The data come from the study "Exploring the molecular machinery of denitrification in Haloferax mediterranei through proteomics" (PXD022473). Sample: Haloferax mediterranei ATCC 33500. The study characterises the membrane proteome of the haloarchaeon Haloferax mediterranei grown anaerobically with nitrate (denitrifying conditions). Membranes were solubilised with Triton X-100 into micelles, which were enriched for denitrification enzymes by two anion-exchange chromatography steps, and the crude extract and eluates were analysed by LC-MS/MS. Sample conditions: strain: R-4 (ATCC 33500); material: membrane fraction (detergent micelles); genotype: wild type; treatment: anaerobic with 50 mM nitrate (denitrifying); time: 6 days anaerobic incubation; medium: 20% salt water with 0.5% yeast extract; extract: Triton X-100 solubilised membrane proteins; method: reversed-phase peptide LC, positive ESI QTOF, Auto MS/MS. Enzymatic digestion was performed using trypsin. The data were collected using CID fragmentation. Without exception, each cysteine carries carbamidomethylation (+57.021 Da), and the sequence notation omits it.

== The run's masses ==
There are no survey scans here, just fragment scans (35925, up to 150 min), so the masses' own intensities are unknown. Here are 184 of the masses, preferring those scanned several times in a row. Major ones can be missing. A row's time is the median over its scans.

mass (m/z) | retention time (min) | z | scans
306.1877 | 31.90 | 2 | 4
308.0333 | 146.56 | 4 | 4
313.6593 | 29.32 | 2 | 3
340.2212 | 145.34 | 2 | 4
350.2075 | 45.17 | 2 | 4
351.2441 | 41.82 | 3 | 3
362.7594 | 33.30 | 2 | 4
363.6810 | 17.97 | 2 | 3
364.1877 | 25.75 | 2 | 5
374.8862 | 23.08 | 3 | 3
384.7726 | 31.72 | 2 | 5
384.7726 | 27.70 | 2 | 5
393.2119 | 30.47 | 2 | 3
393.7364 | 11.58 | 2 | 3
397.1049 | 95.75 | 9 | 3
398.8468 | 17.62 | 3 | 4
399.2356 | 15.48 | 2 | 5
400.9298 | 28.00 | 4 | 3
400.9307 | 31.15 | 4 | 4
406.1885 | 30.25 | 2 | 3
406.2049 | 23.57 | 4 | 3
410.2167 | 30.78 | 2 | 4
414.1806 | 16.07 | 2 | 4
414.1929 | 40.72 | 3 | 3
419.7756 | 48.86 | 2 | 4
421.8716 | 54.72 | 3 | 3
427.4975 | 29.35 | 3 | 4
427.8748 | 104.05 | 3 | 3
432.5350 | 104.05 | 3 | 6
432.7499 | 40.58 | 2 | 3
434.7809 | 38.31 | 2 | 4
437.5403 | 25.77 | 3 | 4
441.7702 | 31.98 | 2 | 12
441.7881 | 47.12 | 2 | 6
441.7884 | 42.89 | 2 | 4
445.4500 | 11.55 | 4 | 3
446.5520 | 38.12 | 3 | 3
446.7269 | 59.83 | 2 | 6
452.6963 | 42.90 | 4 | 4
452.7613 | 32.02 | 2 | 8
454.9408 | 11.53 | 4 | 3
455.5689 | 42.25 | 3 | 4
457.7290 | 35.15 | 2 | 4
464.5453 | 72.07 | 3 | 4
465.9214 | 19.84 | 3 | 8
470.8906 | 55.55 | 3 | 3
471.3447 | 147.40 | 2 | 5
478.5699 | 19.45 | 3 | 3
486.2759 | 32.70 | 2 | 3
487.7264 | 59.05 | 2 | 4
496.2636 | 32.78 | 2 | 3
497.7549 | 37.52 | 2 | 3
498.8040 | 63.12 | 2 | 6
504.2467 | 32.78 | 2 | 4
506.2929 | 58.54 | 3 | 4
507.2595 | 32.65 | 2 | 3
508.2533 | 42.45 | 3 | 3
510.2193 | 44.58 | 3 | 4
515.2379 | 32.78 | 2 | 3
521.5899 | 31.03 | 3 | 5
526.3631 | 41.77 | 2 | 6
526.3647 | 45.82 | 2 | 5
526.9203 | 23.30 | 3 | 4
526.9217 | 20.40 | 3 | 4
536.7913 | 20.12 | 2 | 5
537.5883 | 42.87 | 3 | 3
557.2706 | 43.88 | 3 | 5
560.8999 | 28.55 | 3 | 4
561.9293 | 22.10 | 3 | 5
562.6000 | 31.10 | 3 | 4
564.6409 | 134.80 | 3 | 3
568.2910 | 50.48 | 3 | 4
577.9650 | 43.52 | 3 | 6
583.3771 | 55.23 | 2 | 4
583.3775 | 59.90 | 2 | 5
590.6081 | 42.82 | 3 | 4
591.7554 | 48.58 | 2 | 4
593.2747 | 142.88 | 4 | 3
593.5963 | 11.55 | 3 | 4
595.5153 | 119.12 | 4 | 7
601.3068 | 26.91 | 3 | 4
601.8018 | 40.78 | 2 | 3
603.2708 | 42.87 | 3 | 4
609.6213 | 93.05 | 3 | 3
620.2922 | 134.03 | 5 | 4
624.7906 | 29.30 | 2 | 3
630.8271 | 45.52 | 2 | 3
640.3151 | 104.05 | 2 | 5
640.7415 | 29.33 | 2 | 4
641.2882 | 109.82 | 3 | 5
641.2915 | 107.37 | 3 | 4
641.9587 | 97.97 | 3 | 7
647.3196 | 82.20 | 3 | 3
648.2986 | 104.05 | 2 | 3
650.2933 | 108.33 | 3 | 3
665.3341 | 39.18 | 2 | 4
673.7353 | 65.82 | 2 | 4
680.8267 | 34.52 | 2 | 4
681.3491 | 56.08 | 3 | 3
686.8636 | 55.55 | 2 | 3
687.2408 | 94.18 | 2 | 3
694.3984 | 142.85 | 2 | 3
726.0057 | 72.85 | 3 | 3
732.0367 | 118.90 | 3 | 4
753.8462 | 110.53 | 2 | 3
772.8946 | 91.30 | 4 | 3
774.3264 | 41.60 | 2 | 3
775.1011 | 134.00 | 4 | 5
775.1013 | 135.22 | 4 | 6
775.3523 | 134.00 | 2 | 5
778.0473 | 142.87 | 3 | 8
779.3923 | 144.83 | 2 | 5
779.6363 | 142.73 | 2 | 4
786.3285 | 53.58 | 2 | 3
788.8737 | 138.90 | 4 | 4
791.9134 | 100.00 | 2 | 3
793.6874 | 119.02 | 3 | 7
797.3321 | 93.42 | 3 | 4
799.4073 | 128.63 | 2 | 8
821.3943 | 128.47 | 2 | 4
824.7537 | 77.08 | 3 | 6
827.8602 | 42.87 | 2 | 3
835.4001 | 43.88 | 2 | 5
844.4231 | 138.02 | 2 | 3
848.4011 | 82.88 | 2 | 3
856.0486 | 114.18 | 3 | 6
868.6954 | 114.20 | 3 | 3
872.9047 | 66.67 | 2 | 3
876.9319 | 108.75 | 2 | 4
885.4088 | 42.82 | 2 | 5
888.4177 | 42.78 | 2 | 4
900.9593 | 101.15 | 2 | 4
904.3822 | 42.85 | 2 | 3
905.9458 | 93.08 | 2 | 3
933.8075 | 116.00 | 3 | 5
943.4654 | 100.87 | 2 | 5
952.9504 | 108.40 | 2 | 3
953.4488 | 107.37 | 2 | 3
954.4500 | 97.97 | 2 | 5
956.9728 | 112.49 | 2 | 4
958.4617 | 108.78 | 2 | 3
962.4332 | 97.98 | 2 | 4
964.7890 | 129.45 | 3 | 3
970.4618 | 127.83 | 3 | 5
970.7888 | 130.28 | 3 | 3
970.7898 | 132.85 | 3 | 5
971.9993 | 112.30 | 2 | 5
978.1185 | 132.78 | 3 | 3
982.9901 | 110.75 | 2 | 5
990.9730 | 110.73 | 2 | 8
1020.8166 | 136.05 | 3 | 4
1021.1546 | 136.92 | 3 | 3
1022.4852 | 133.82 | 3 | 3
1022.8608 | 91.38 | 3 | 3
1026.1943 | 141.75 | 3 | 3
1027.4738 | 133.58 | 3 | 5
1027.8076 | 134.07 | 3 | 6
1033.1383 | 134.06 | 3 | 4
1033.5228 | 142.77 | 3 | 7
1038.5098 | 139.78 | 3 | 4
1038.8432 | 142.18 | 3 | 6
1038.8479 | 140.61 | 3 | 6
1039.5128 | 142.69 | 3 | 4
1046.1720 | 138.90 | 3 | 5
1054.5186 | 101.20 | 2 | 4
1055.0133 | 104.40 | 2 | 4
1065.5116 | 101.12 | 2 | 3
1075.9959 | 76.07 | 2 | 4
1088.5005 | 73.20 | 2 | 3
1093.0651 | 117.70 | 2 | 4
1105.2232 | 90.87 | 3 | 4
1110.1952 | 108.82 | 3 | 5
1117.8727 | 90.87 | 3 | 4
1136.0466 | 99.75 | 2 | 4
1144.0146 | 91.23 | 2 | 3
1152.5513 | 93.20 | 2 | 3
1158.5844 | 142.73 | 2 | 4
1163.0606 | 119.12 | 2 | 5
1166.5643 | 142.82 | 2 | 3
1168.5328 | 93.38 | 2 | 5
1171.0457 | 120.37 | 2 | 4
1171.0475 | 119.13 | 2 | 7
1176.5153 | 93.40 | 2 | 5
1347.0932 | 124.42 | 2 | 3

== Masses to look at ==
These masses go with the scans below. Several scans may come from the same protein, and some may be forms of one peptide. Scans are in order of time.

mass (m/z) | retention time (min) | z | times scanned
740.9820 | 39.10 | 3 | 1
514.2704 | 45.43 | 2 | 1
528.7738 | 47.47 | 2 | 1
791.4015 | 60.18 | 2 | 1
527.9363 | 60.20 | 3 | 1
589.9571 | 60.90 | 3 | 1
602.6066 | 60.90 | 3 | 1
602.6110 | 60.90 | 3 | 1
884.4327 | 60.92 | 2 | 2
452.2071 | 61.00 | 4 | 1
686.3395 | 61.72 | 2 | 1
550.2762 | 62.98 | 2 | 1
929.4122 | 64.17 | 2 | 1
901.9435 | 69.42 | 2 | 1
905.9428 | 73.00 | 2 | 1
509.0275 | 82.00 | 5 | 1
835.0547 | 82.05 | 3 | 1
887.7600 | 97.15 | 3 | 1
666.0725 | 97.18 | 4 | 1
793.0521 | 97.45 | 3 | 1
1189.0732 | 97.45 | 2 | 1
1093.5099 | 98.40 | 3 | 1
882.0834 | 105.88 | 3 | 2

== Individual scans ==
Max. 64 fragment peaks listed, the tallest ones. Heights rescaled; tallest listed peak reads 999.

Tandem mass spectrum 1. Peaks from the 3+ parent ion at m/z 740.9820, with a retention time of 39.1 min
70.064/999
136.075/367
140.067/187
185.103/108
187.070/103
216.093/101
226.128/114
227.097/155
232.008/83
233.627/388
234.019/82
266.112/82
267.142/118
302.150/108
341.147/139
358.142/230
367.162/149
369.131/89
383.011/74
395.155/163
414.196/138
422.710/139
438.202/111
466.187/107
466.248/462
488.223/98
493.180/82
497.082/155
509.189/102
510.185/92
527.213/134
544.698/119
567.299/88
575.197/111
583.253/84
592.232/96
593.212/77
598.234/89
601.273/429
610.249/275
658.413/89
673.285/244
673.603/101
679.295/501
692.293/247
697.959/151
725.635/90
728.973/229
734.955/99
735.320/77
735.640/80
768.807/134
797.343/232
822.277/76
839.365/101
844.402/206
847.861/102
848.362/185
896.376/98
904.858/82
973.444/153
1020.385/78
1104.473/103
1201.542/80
Suggested sequence: EGPENTGGDYPMEYNTPHGR
Conf.: 99%
Next best: nothing close
Ions assigned:
70.06: immonium P
136.08: immonium Y
185.10: y3²⁺
187.07: b2
233.63: y4²⁺
266.11: b3-H2O
358.14: int. PME
395.16: b4-H2O
414.20: y7-NH3²⁺
422.71: y7²⁺
466.25: y4
509.19: b5-H2O
510.19: b5-NH3
527.21: b5
567.30: y5
601.27: y10²⁺
610.25: b6-H2O
697.96: y19³⁺
797.34: y14²⁺
839.37: y15-NH3²⁺
844.40: y7
847.86: y15²⁺
848.36: y15²⁺ M+1
896.38: y16-NH3²⁺
973.44: y8
1020.39: b10
1104.47: y9
1201.54: y10

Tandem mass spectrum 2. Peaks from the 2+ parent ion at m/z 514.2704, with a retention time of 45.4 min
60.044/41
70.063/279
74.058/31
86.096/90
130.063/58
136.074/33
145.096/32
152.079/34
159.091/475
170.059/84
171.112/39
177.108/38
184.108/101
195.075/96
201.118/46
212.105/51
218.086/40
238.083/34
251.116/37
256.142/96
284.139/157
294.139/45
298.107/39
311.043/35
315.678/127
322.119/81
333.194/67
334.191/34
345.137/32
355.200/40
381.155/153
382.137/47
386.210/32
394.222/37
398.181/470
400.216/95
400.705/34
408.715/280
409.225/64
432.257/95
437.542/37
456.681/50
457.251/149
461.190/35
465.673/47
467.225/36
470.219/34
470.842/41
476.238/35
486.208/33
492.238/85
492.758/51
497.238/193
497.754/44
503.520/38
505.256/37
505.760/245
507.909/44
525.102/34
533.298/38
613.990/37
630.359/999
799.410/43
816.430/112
Suggested sequence: NPWPTVTGR
Conf.: 99%
Next best: nothing close
Ions assigned:
70.06: immonium P
159.09: immonium W
184.11: a2
195.08: b2-NH3
212.11: b2
256.14: int. PW-CO
284.14: int. PW
315.68: y6²⁺
333.19: y3
381.16: b3-NH3
398.18: b3
400.22: y7-NH3²⁺
408.72: y7²⁺
432.26: y4
457.25: y8²⁺
505.26: prec-H2O²⁺
505.76: prec-NH3²⁺
533.30: y5
630.36: y6
799.41: y7-NH3
816.43: y7

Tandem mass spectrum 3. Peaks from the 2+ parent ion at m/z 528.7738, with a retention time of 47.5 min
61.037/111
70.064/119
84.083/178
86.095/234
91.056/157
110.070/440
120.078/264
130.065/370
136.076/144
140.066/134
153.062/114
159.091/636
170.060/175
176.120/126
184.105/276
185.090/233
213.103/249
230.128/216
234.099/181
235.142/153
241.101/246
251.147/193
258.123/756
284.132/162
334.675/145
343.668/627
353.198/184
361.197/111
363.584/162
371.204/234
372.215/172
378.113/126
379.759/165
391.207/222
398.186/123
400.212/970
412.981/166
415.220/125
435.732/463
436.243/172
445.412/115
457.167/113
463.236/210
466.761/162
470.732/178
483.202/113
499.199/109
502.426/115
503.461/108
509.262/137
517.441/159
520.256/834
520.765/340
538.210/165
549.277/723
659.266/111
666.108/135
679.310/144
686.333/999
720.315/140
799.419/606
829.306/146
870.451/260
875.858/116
Suggested sequence: WAIHSTWR
Conf.: 98%
Next best: nothing close
Ions assigned:
86.10: immonium L/I
110.07: immonium H
159.09: immonium W
230.13: a2
251.15: int. IH
258.12: b2
343.67: y5²⁺
353.20: b3-H2O
361.20: y2
371.20: b3
391.21: y6-H2O²⁺
400.21: y6²⁺
435.73: y7²⁺
520.26: prec-NH3²⁺
549.28: y4
686.33: y5
799.42: y6
870.45: y7

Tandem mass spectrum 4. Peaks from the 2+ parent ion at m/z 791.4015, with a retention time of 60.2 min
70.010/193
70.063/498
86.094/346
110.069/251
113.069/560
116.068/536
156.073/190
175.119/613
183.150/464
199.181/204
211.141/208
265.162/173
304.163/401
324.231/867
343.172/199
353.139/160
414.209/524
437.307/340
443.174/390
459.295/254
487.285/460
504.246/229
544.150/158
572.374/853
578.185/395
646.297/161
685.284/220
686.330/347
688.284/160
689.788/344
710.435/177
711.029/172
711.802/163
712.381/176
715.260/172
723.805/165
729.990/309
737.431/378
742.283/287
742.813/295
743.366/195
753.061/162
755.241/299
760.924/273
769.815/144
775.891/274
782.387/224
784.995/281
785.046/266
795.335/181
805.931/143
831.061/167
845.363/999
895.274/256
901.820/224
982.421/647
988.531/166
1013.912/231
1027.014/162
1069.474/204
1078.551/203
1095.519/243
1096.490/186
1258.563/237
Suggested sequence: PLLYLHPEDAEER
Conf.: 99%
Next best: nothing close
Ions assigned:
70.06: immonium P
86.09: immonium L/I
110.07: immonium H
175.12: y1
183.15: a2
211.14: b2
304.16: y2
324.23: b3
459.30: a4
487.29: b4
504.25: y4
686.33: y11²⁺
737.43: b6
782.39: prec-H2O²⁺
845.36: y7
982.42: y8
1078.55: b9
1095.52: y9
1258.56: y10

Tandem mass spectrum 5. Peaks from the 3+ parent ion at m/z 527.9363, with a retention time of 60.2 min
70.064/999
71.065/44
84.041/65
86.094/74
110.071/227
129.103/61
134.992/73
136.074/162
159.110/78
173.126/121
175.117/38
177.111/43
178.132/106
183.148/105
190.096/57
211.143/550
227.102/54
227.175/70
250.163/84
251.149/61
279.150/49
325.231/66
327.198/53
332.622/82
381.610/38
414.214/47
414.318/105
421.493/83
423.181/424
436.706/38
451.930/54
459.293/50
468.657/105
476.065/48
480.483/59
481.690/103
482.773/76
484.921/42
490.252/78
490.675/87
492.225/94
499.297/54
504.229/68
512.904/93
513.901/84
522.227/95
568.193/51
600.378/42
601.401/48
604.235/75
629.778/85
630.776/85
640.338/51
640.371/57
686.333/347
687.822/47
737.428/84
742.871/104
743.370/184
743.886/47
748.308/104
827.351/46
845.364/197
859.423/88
The same neutral mass as scan 4, in a different charge state and at about the same time. Shared peaks include that scan's b2, b6, y1, y7 and y11²⁺.
Suggested sequence: PLLYLHPEDAEER
Conf.: 99%
Next best: nothing close
Ions assigned:
70.06: immonium P
86.09: immonium L/I
110.07: immonium H
136.07: immonium Y
175.12: y1
183.15: a2
211.14: b2
227.10: int. PE
227.18: int. LL
251.15: int. LH
414.21: int. YLH
423.18: y7²⁺
600.38: b5
629.78: y10²⁺
686.33: y11²⁺
737.43: b6
742.87: y12²⁺
743.37: y12²⁺ M+1
748.31: y6
827.35: y7-H2O
845.36: y7

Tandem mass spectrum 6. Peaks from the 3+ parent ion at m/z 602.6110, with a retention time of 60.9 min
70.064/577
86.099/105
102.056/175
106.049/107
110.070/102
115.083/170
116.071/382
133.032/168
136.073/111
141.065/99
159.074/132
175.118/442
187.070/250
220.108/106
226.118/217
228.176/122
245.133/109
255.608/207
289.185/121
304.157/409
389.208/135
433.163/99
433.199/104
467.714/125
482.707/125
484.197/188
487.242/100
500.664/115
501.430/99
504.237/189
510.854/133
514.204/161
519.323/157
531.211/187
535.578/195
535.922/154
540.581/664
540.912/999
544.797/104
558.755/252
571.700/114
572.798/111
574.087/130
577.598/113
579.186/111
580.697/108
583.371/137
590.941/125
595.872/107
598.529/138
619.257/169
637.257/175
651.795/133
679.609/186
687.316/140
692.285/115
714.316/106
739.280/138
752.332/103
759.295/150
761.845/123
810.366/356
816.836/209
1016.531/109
Against scan 4, this peptide measures about 224.02 Da heavier. Recurring here: that scan's y1, y2 and y4.
Suggested sequence: GEPLLYLHPEDAEER plus a potassium ion in place of a proton (+37.956 Da), site not determined
Conf.: 90%
Next best: nothing close
Ions assigned:
70.06: immonium P
86.10: immonium L/I
110.07: immonium H
136.07: immonium Y
159.07: a2
175.12: y1
187.07: b2
304.16: y2
433.16: y7-H2O²⁺
433.20: y3
504.24: y4
540.58: y13³⁺
540.91: y13³⁺ M+1
619.26: y5
651.80: b11²⁺
687.32: b12²⁺
761.85: y12²⁺
810.37: y13²⁺

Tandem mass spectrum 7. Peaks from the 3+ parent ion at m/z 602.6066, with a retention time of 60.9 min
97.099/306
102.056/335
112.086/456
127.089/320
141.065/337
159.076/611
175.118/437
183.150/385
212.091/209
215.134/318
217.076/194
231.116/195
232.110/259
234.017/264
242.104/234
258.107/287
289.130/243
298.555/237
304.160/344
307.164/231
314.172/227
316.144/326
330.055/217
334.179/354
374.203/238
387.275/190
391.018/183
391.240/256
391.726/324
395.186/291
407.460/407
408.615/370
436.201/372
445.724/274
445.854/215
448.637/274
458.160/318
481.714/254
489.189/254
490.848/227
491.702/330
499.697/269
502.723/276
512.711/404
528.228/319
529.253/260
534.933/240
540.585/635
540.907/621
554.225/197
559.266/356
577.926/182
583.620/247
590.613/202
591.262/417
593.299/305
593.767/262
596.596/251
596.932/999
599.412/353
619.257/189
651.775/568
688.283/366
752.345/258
Suggested sequence: not identified

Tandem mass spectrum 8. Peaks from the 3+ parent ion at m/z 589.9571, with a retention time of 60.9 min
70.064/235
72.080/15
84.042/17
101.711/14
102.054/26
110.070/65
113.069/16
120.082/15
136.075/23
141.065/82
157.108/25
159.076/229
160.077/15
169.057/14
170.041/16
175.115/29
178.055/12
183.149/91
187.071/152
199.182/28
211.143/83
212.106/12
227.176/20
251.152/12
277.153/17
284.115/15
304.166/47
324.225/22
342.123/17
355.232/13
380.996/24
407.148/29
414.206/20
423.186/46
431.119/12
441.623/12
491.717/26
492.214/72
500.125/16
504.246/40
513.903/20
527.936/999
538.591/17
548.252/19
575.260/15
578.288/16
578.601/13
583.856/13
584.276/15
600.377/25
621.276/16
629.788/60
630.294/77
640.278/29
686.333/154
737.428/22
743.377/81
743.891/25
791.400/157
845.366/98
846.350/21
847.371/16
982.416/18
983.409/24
Compared with scan 6, the neutral mass is about 37.96 Da lighter. Shared peaks include that scan's b2, y2 and y4. Moved by the same mass, divided by the ion's charge: scan 6's y13²⁺ to 791.40, y13³⁺ to 527.94.
Suggested sequence: GEPLLYLHPEDAEER
Conf.: 99%
Next best: nothing close
Ions assigned:
70.06: immonium P
102.05: immonium E
110.07: immonium H
136.08: immonium Y
157.11: y1-H2O
159.08: a2
187.07: b2
304.17: y2
423.19: y7²⁺
491.72: y8²⁺
504.25: y4
527.94: y13³⁺
548.25: y9²⁺
584.28: prec-NH3³⁺
600.38: int. PLLYL
621.28: y10-NH3²⁺
629.79: y10²⁺
630.29: y10²⁺ M+1
686.33: y11²⁺
791.40: y13²⁺
845.37: y7
982.42: y8

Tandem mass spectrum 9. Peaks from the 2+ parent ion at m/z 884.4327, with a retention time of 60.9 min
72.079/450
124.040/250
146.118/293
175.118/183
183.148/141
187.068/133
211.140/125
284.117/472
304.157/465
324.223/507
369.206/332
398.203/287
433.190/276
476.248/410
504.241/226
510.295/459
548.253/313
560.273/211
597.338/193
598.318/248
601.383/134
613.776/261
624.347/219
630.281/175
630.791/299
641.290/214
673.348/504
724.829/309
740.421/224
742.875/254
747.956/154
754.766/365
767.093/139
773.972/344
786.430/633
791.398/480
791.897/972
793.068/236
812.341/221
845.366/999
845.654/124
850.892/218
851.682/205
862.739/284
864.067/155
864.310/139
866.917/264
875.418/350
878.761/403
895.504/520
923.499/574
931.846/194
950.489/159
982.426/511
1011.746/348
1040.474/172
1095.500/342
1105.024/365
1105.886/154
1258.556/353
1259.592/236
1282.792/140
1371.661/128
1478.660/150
The same neutral mass as scan 8, at another charge and at about the same time. Shared peaks include scan 8's b2, y2, y4, y7, y8, y9²⁺ and y13²⁺.
Suggested sequence: GEPLLYLHPEDAEER
Conf.: 99%
Next best: nothing close
Ions assigned:
175.12: y1
187.07: b2
304.16: y2
504.24: y4
510.30: b5
548.25: y9²⁺
673.35: b6
742.88: y12²⁺
786.43: b7
791.40: y13²⁺
845.37: y7
875.42: prec-H2O²⁺
895.50: a8
923.50: b8
982.43: y8
1095.50: y9
1258.56: y10
1371.66: y11

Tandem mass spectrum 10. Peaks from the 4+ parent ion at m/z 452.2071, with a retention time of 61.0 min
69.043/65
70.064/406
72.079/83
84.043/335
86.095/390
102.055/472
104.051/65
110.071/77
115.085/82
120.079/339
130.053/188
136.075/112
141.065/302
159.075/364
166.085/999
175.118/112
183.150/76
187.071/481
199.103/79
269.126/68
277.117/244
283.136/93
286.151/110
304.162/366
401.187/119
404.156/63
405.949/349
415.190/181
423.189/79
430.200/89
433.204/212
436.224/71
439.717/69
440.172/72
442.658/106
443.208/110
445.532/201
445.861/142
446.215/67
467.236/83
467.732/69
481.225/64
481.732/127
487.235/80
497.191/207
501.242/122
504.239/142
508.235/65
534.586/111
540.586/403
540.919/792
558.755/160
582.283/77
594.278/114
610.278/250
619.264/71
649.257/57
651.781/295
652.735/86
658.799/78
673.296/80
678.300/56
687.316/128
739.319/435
Suggested sequence: no confident match

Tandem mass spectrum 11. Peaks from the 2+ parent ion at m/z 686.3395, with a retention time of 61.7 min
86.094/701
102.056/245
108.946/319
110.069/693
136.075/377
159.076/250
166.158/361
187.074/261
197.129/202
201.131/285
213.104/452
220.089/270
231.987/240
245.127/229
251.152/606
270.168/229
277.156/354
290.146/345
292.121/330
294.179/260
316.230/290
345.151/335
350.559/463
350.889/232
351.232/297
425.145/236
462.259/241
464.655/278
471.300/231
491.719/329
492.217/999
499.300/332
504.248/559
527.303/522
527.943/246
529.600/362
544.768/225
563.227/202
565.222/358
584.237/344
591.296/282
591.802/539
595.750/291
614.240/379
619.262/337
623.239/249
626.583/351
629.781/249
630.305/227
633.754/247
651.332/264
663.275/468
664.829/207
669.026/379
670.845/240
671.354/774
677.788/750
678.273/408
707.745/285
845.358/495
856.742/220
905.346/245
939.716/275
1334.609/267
Compared with scan 5, the neutral mass is about 210.12 Da lighter. The peaks in common include scan 5's y7 and y10²⁺. Moved by the same mass: scan 5's b6 to 527.30 (b4 here).
Suggested sequence: LYLHPEDAEER
Conf.: 90%
Next best: nothing close
Ions assigned:
86.09: immonium L/I
102.06: immonium E
110.07: immonium H
136.08: immonium Y
277.16: b2
491.72: y8²⁺
504.25: y4
527.30: b4
619.26: y5
629.78: y10²⁺
845.36: y7

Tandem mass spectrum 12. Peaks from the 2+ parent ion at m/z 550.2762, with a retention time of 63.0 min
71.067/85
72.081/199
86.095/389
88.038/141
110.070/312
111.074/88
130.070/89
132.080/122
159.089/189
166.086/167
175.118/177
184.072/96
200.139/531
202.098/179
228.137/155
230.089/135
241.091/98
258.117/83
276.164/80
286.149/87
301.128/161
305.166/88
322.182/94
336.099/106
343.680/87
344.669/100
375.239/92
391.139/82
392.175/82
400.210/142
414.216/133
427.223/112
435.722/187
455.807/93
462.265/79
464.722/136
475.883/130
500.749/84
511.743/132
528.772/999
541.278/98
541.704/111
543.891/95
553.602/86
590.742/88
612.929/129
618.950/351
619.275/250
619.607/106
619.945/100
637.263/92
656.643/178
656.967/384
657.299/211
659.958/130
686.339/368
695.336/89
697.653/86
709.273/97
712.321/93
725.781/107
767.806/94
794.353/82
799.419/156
Relative to scan 3, this peptide measures about 43.00 Da heavier. Recurring here: scan 3's y5, y6 and y6²⁺. Shifted by that mass: scan 3's b2 to 301.13, b3 to 414.22.
Suggested sequence: (carb)-WAIHSTWR
Conf.: 90%
Next best: nothing close
Ions assigned:
86.10: immonium L/I
110.07: immonium H
175.12: y1
202.10: a1
230.09: b1
301.13: b2
400.21: y6²⁺
414.22: b3
427.22: y7-NH3²⁺
541.28: prec-H2O²⁺
686.34: y5
799.42: y6

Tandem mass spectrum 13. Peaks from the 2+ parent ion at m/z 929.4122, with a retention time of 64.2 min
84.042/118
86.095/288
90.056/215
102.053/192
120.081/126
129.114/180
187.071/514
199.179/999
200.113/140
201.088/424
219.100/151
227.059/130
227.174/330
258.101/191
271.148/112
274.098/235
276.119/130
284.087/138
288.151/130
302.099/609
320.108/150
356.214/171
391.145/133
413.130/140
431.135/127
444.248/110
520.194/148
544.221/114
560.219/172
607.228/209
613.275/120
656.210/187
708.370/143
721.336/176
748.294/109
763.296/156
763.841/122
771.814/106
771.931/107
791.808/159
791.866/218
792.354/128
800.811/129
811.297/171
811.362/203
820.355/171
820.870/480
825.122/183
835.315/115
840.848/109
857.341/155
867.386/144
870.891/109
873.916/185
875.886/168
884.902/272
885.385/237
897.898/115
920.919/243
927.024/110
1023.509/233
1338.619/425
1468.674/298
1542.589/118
Suggested sequence: LLEAGDHWTSDIEDGEA
Conf.: 99%
Next best: nothing close
Ions assigned:
86.10: immonium L/I
90.06: y1
199.18: a2
201.09: y2-H2O
219.10: y2
227.17: b2
276.12: y3
284.09: int. EDG-H2O
302.10: int. EDG
356.21: b3
391.15: y4
520.19: y5
613.28: b11²⁺
748.29: y7
791.87: b14²⁺
811.36: b15-H2O²⁺
820.36: b15²⁺
835.32: y8
875.89: b16-H2O²⁺
884.90: b16²⁺
1023.51: b9
1338.62: b12

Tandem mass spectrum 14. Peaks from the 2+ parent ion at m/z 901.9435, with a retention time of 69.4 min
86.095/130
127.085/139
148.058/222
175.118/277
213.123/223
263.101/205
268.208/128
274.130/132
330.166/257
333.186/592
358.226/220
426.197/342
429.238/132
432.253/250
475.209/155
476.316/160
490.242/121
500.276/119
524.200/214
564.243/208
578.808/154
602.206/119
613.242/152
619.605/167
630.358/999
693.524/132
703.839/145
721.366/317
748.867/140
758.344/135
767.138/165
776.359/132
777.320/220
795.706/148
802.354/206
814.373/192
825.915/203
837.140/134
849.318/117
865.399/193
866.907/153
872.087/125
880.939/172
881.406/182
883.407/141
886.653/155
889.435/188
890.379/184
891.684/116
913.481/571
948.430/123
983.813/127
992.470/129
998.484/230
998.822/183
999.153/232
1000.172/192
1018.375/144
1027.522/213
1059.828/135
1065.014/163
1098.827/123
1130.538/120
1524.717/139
Against scan 2, the neutral mass is about 775.35 Da heavier. The peaks in common include that scan's y3, y4 and y6.
Suggested sequence: DFVQDK(carb)NPWPTVTGR
Conf.: 90%
Next best: nothing close
Ions assigned:
175.12: y1
263.10: b2
333.19: y3
432.25: y4
630.36: y6
721.37: y12²⁺
758.34: b6-H2O
776.36: b6
913.48: y8
1027.52: y9

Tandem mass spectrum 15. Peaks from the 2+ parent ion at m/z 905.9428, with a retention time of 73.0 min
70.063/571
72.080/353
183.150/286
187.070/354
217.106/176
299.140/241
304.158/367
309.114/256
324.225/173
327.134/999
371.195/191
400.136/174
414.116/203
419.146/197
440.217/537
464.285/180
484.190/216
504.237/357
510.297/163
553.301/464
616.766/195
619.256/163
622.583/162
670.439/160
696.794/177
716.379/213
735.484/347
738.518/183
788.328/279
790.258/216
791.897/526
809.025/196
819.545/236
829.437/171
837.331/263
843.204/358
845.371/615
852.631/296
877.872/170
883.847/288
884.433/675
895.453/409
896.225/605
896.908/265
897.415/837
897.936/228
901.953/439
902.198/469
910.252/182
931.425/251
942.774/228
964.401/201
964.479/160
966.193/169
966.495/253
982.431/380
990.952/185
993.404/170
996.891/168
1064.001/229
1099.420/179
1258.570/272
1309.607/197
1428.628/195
Against scan 9, the neutral mass is about 43.02 Da heavier. Shared peaks include scan 9's y2, y4, y7, y8 and y10. Shifted by that mass: that scan's b7 to 829.44.
Suggested sequence: (carb)-GEPLLYLHPEDAEER
Conf.: 80%
Next best: another sequence or form [20%]
Ions assigned:
70.06: immonium P
299.14: a3
304.16: y2
309.11: b3-H2O
327.13: b3
440.22: b4
504.24: y4
553.30: b5
829.44: b7
845.37: y7
897.42: prec-NH3²⁺
964.40: y8-H2O
966.50: b8
982.43: y8
1258.57: y10

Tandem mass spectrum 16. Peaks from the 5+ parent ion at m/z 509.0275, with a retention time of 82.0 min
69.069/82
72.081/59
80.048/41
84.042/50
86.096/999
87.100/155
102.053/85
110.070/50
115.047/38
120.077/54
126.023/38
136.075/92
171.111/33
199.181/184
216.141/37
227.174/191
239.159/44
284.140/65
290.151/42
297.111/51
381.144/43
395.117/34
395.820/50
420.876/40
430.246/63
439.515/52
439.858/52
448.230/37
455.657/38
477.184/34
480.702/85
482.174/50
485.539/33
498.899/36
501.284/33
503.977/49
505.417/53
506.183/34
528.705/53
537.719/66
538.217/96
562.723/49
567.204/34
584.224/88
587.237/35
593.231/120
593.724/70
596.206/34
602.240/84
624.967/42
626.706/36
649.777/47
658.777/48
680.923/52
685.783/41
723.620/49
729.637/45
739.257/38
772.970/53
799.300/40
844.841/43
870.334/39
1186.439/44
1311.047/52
Suggested sequence: LLEAGDHWTSDIEDGEAYAPWK, carrying a potassium ion in place of a proton (+37.956 Da) at an undetermined site
Conf.: 40%
Next best: another sequence or form [60%]
Ions assigned:
86.10: immonium L/I
87.10: immonium L/I M+1
110.07: immonium H
136.08: immonium Y
199.18: a2
227.17: b2
284.14: int. PW
430.25: y3
501.28: y4
505.42: prec-H2O⁵⁺
528.71: y9-H2O²⁺
537.72: y9²⁺
593.23: y10-H2O²⁺
593.72: y10-NH3²⁺
602.24: y10²⁺
649.78: y11-H2O²⁺
658.78: y11²⁺
1186.44: y10-NH3

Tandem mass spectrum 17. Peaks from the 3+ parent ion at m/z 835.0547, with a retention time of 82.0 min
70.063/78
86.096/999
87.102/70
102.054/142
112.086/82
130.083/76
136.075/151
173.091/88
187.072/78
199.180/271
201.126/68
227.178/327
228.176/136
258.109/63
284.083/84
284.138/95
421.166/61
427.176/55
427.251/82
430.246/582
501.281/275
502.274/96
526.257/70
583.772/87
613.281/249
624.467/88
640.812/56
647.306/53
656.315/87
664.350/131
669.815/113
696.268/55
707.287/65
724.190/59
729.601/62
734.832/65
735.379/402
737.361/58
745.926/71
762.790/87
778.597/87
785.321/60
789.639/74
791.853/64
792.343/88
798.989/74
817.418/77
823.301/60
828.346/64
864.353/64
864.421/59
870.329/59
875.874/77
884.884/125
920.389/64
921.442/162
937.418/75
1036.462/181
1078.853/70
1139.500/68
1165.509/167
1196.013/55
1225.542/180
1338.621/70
Against scan 13, the neutral mass is about 645.33 Da heavier. Recurring here: scan 13's b2, b11²⁺, b12, b14²⁺ and b16²⁺. Shifted by that mass: that scan's y1 to 735.38 (y6 here), y2 to 864.42 (y7 here), y3 to 921.44 (y8 here), y4 to 1036.46 (y9 here), y5 to 1165.51 (y10 here).
Suggested sequence: LLEAGDHWTSDIEDGEAYAPWK
Conf.: 99%
Next best: nothing close
Ions assigned:
70.06: immonium P
86.10: immonium L/I
102.05: immonium E
136.08: immonium Y
187.07: int. GE
199.18: a2
227.18: b2
258.11: int. EAG
284.14: int. PW
427.25: b4
430.25: y3
501.28: y4
613.28: b11²⁺
647.31: y5-NH3
664.35: y5
669.82: b12²⁺
735.38: y6
791.85: b14²⁺
864.42: y7
875.87: b16-H2O²⁺
884.88: b16²⁺
920.39: b17²⁺
921.44: y8
1036.46: y9
1165.51: y10
1225.54: b11
1338.62: b12

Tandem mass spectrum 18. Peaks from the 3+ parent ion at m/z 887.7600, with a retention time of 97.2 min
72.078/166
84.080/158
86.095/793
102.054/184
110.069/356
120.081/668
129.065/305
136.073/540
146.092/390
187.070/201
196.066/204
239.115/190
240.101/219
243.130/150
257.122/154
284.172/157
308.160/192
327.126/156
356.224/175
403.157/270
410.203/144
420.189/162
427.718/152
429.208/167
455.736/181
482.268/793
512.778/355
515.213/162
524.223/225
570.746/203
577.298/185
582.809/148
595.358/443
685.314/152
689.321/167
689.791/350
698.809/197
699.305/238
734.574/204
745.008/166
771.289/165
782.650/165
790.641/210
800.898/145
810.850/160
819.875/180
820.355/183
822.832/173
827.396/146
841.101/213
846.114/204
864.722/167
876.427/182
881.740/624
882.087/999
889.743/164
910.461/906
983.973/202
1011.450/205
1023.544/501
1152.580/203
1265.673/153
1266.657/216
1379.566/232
Suggested sequence: QQYYIDHDWFLELGEELPTHK
Conf.: 90%
Next best: nothing close
Ions assigned:
84.08: immonium K-NH3
86.10: immonium L/I
102.05: immonium E
110.07: immonium H
120.08: immonium F
136.07: immonium Y
187.07: int. GE
239.12: b2-H2O
240.10: b2-NH3
257.12: b2
284.17: y2
403.16: b3-NH3
420.19: b3
455.74: y8²⁺
482.27: y4
595.36: y5
689.79: b10-H2O²⁺
698.81: b10²⁺
699.31: b10²⁺ M+1
810.85: b12-H2O²⁺
819.88: b12²⁺
881.74: prec-H2O³⁺
882.09: prec-NH3³⁺
910.46: y8
1023.54: y9
1152.58: y10
1265.67: y11
1379.57: b10-NH3

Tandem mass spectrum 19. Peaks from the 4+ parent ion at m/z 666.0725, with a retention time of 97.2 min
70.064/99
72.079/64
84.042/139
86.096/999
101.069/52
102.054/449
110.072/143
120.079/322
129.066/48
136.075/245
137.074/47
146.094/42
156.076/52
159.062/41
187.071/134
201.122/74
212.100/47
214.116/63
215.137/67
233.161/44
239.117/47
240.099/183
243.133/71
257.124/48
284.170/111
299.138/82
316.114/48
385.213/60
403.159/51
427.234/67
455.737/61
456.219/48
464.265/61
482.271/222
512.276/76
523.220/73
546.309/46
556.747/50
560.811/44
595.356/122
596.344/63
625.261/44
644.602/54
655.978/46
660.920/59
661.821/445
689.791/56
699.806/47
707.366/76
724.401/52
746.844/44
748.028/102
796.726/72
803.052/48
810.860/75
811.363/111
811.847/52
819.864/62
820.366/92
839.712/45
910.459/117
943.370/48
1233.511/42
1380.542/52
Same neutral mass as scan 18, at another charge and at about the same time. Recurring here: that scan's b2, b12²⁺, y2, y4, y5, y8 and y8²⁺.
Suggested sequence: QQYYIDHDWFLELGEELPTHK
Conf.: 99%
Next best: nothing close
Ions assigned:
70.06: immonium P
86.10: immonium L/I
101.07: a1
102.05: immonium E
110.07: immonium H
120.08: immonium F
136.08: immonium Y
187.07: int. GE
215.14: int. LE-CO
239.12: b2-H2O
240.10: b2-NH3
243.13: int. LE
257.12: b2
284.17: y2
316.11: int. GEE
385.21: y3
403.16: b3-NH3
455.74: y8²⁺
464.27: y4-H2O
482.27: y4
512.28: y9²⁺
523.22: b8-H2O²⁺
595.36: y5
625.26: b9²⁺
655.98: y16³⁺
661.82: prec-NH3⁴⁺
689.79: b10-H2O²⁺
707.37: y6-NH3
724.40: y6
746.84: b11-NH3²⁺
748.03: y18³⁺
810.86: b12-H2O²⁺
811.36: b6
819.86: b12²⁺
820.37: b12²⁺ M+1
910.46: y8

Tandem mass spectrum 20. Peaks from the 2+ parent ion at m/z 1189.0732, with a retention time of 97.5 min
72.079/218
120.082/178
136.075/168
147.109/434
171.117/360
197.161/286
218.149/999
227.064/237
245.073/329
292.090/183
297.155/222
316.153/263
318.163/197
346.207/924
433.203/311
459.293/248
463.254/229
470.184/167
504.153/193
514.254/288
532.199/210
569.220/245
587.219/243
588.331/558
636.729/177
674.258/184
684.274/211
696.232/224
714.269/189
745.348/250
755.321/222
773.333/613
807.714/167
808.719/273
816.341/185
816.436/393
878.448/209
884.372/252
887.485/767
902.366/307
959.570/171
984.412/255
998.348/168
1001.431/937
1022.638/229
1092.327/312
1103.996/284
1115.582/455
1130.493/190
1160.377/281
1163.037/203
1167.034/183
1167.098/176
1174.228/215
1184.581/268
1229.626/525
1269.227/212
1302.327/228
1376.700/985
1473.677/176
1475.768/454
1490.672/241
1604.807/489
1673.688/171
Suggested sequence: GIEDGDSVEVFNDLAEVELQAK
Conf.: 99%
Next best: nothing close
Ions assigned:
72.08: immonium V
120.08: immonium F
147.11: y1
218.15: y2
227.06: int. ED-H2O
245.07: int. ED
346.21: y3
459.29: y4
569.22: b6-H2O
587.22: b6
588.33: y5
674.26: b7
755.32: b8-H2O
773.33: b8
816.44: y7
884.37: b9-H2O
887.49: y8
902.37: b9
1001.43: b10
1104.00: y20²⁺
1115.58: y10
1130.49: b11-H2O
1229.63: y11
1376.70: y12
1475.77: y13
1490.67: b14
1604.81: y14
1673.69: b16-NH3

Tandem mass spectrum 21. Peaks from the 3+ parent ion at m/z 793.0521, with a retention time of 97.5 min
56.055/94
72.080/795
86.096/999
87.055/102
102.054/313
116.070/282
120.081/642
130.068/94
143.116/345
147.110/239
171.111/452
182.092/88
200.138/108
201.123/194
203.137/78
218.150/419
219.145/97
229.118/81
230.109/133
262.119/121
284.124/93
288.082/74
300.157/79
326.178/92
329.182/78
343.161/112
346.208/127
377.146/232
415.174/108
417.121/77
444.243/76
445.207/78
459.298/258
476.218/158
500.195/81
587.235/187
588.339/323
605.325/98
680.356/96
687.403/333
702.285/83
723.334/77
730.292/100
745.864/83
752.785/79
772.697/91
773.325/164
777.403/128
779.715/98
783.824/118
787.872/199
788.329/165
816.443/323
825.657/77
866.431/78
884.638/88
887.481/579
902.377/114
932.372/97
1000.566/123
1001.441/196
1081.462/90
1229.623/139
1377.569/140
Same neutral mass as scan 20, in a different charge state and at about the same time. The peaks in common include that scan's y1, y2, y3, y4, y5, y7, y8 and y11.
Suggested sequence: GIEDGDSVEVFNDLAEVELQAK
Conf.: 99%
Next best: nothing close
Ions assigned:
72.08: immonium V
86.10: immonium L/I
87.06: immonium N
102.05: immonium E
120.08: immonium F
143.12: a2
147.11: y1
171.11: b2
200.14: y2-H2O
201.12: y2-NH3
218.15: y2
229.12: int. VE
262.12: int. FN
288.08: int. DGD
300.16: b3
329.18: y3-NH3
343.16: int. NDL
346.21: y3
377.15: int. FND
417.12: int. EDGD
444.24: y8²⁺
459.30: y4
587.24: b6
588.34: y5
680.36: y12-NH3²⁺
687.40: y6
773.33: b8
816.44: y7
887.48: y8
902.38: b9
1000.57: y9
1001.44: b10
1229.62: y11
1377.57: b13

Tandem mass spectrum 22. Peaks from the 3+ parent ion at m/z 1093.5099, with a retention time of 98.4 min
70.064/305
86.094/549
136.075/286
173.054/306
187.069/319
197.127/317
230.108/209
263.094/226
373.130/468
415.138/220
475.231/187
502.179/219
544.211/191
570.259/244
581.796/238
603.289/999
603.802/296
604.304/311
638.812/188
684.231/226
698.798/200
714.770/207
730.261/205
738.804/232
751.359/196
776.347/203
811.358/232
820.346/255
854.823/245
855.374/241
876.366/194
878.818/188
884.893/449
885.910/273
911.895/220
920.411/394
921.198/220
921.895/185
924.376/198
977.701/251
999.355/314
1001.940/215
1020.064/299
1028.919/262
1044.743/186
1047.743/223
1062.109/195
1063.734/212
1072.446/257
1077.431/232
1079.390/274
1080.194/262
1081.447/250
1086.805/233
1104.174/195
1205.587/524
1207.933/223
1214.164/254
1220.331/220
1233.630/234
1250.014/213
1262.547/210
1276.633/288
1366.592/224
Suggested sequence: LLEAGDHWTSDIEDGEAYAPWKDFVQDK(carb)
Conf.: 30%
Next best: another sequence or form [70%]
Ions assigned:
70.06: immonium P
86.09: immonium L/I
136.08: immonium Y
638.81: y10²⁺
776.35: y6-H2O
811.36: b15-H2O²⁺
884.89: b16²⁺
920.41: b17²⁺
1001.94: b18²⁺
1205.59: y9
1276.63: y10

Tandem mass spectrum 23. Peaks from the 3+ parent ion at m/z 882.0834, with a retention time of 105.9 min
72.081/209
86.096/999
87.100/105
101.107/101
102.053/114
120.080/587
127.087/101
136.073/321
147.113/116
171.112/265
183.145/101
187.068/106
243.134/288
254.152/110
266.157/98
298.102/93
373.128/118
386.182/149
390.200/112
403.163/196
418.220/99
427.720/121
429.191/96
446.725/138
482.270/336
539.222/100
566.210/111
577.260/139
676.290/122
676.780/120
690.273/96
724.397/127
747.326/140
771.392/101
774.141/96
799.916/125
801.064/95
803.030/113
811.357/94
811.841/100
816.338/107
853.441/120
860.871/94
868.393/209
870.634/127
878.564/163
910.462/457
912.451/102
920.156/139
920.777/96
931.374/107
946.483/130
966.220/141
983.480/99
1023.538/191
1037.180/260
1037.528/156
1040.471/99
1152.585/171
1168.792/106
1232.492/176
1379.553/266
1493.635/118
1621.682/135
Against scan 18, this peptide measures about 17.03 Da lighter. Recurring here: scan 18's y4, y8, y9 and y10. Moved by the same mass, divided by the ion's charge: that scan's b3 to 403.16, b12²⁺ to 811.36.
Suggested sequence: (pyro)-QQYYIDHDWFLELGEELPTHK
Conf.: 99%
Next best: nothing close
Ions assigned:
86.10: immonium L/I
87.10: immonium L/I M+1
101.11: immonium K
102.05: immonium E
120.08: immonium F
136.07: immonium Y
147.11: y1
171.11: int. LG
243.13: int. LE
390.20: int. FLE
403.16: b3
418.22: y7-H2O²⁺
446.73: y8-H2O²⁺
482.27: y4
724.40: y6
799.92: y13²⁺
811.36: b12²⁺
853.44: y7
910.46: y8
983.48: y16²⁺
1023.54: y9
1152.59: y10
1232.49: b9
1379.55: b10
1621.68: b12

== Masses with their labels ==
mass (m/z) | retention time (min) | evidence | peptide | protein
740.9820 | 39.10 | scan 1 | EGPENTGGDYPMEYNTPHGR | narG
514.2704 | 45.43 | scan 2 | NPWPTVTGR | narG
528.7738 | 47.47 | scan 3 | WAIHSTWR | narG
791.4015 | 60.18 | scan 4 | PLLYLHPEDAEER | narG
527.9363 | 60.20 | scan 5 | PLLYLHPEDAEER | narG
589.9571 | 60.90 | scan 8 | GEPLLYLHPEDAEER | narG
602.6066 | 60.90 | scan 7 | unassigned | -
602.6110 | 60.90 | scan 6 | GEPLLYLHPEDAEER with a potassium ion in place of a proton (+37.956 Da); the site is not settled | narG
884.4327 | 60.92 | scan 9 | GEPLLYLHPEDAEER | narG
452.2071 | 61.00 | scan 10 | unassigned | -
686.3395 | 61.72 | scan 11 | LYLHPEDAEER | narG
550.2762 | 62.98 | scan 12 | (carb)-WAIHSTWR | narG
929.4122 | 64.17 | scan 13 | LLEAGDHWTSDIEDGEA | narG
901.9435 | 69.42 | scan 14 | DFVQDK(carb)NPWPTVTGR | narG
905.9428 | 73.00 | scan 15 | (carb)-GEPLLYLHPEDAEER (uncertain) | narG, if the peptide is right
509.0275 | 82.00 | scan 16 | LLEAGDHWTSDIEDGEAYAPWK and a potassium ion in place of a proton (+37.956 Da), position not fixed by the fragments (only a guess) | narG, if the peptide is right
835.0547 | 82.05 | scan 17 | LLEAGDHWTSDIEDGEAYAPWK | narG
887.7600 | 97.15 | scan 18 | QQYYIDHDWFLELGEELPTHK | narG
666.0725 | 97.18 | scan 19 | QQYYIDHDWFLELGEELPTHK | narG
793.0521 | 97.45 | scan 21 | GIEDGDSVEVFNDLAEVELQAK | narG
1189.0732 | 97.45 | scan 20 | GIEDGDSVEVFNDLAEVELQAK | narG
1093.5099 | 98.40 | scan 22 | LLEAGDHWTSDIEDGEAYAPWKDFVQDK(carb) (only a guess) | narG, if the peptide is right
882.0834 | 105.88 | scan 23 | (pyro)-QQYYIDHDWFLELGEELPTHK | narG

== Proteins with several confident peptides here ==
- Scans 1, 2, 3, 4, 5, 6, 8, 9, 11, 12, 13, 14, 17, 18, 19, 20, 21 and 23: 11 peptides of Respiratory nitrate reductase subunit alpha (narG, I3R9M9). These scans cover residues 773-858 and 869-905 of its 984 residues. Scans 15, 16 and 22 may belong here too.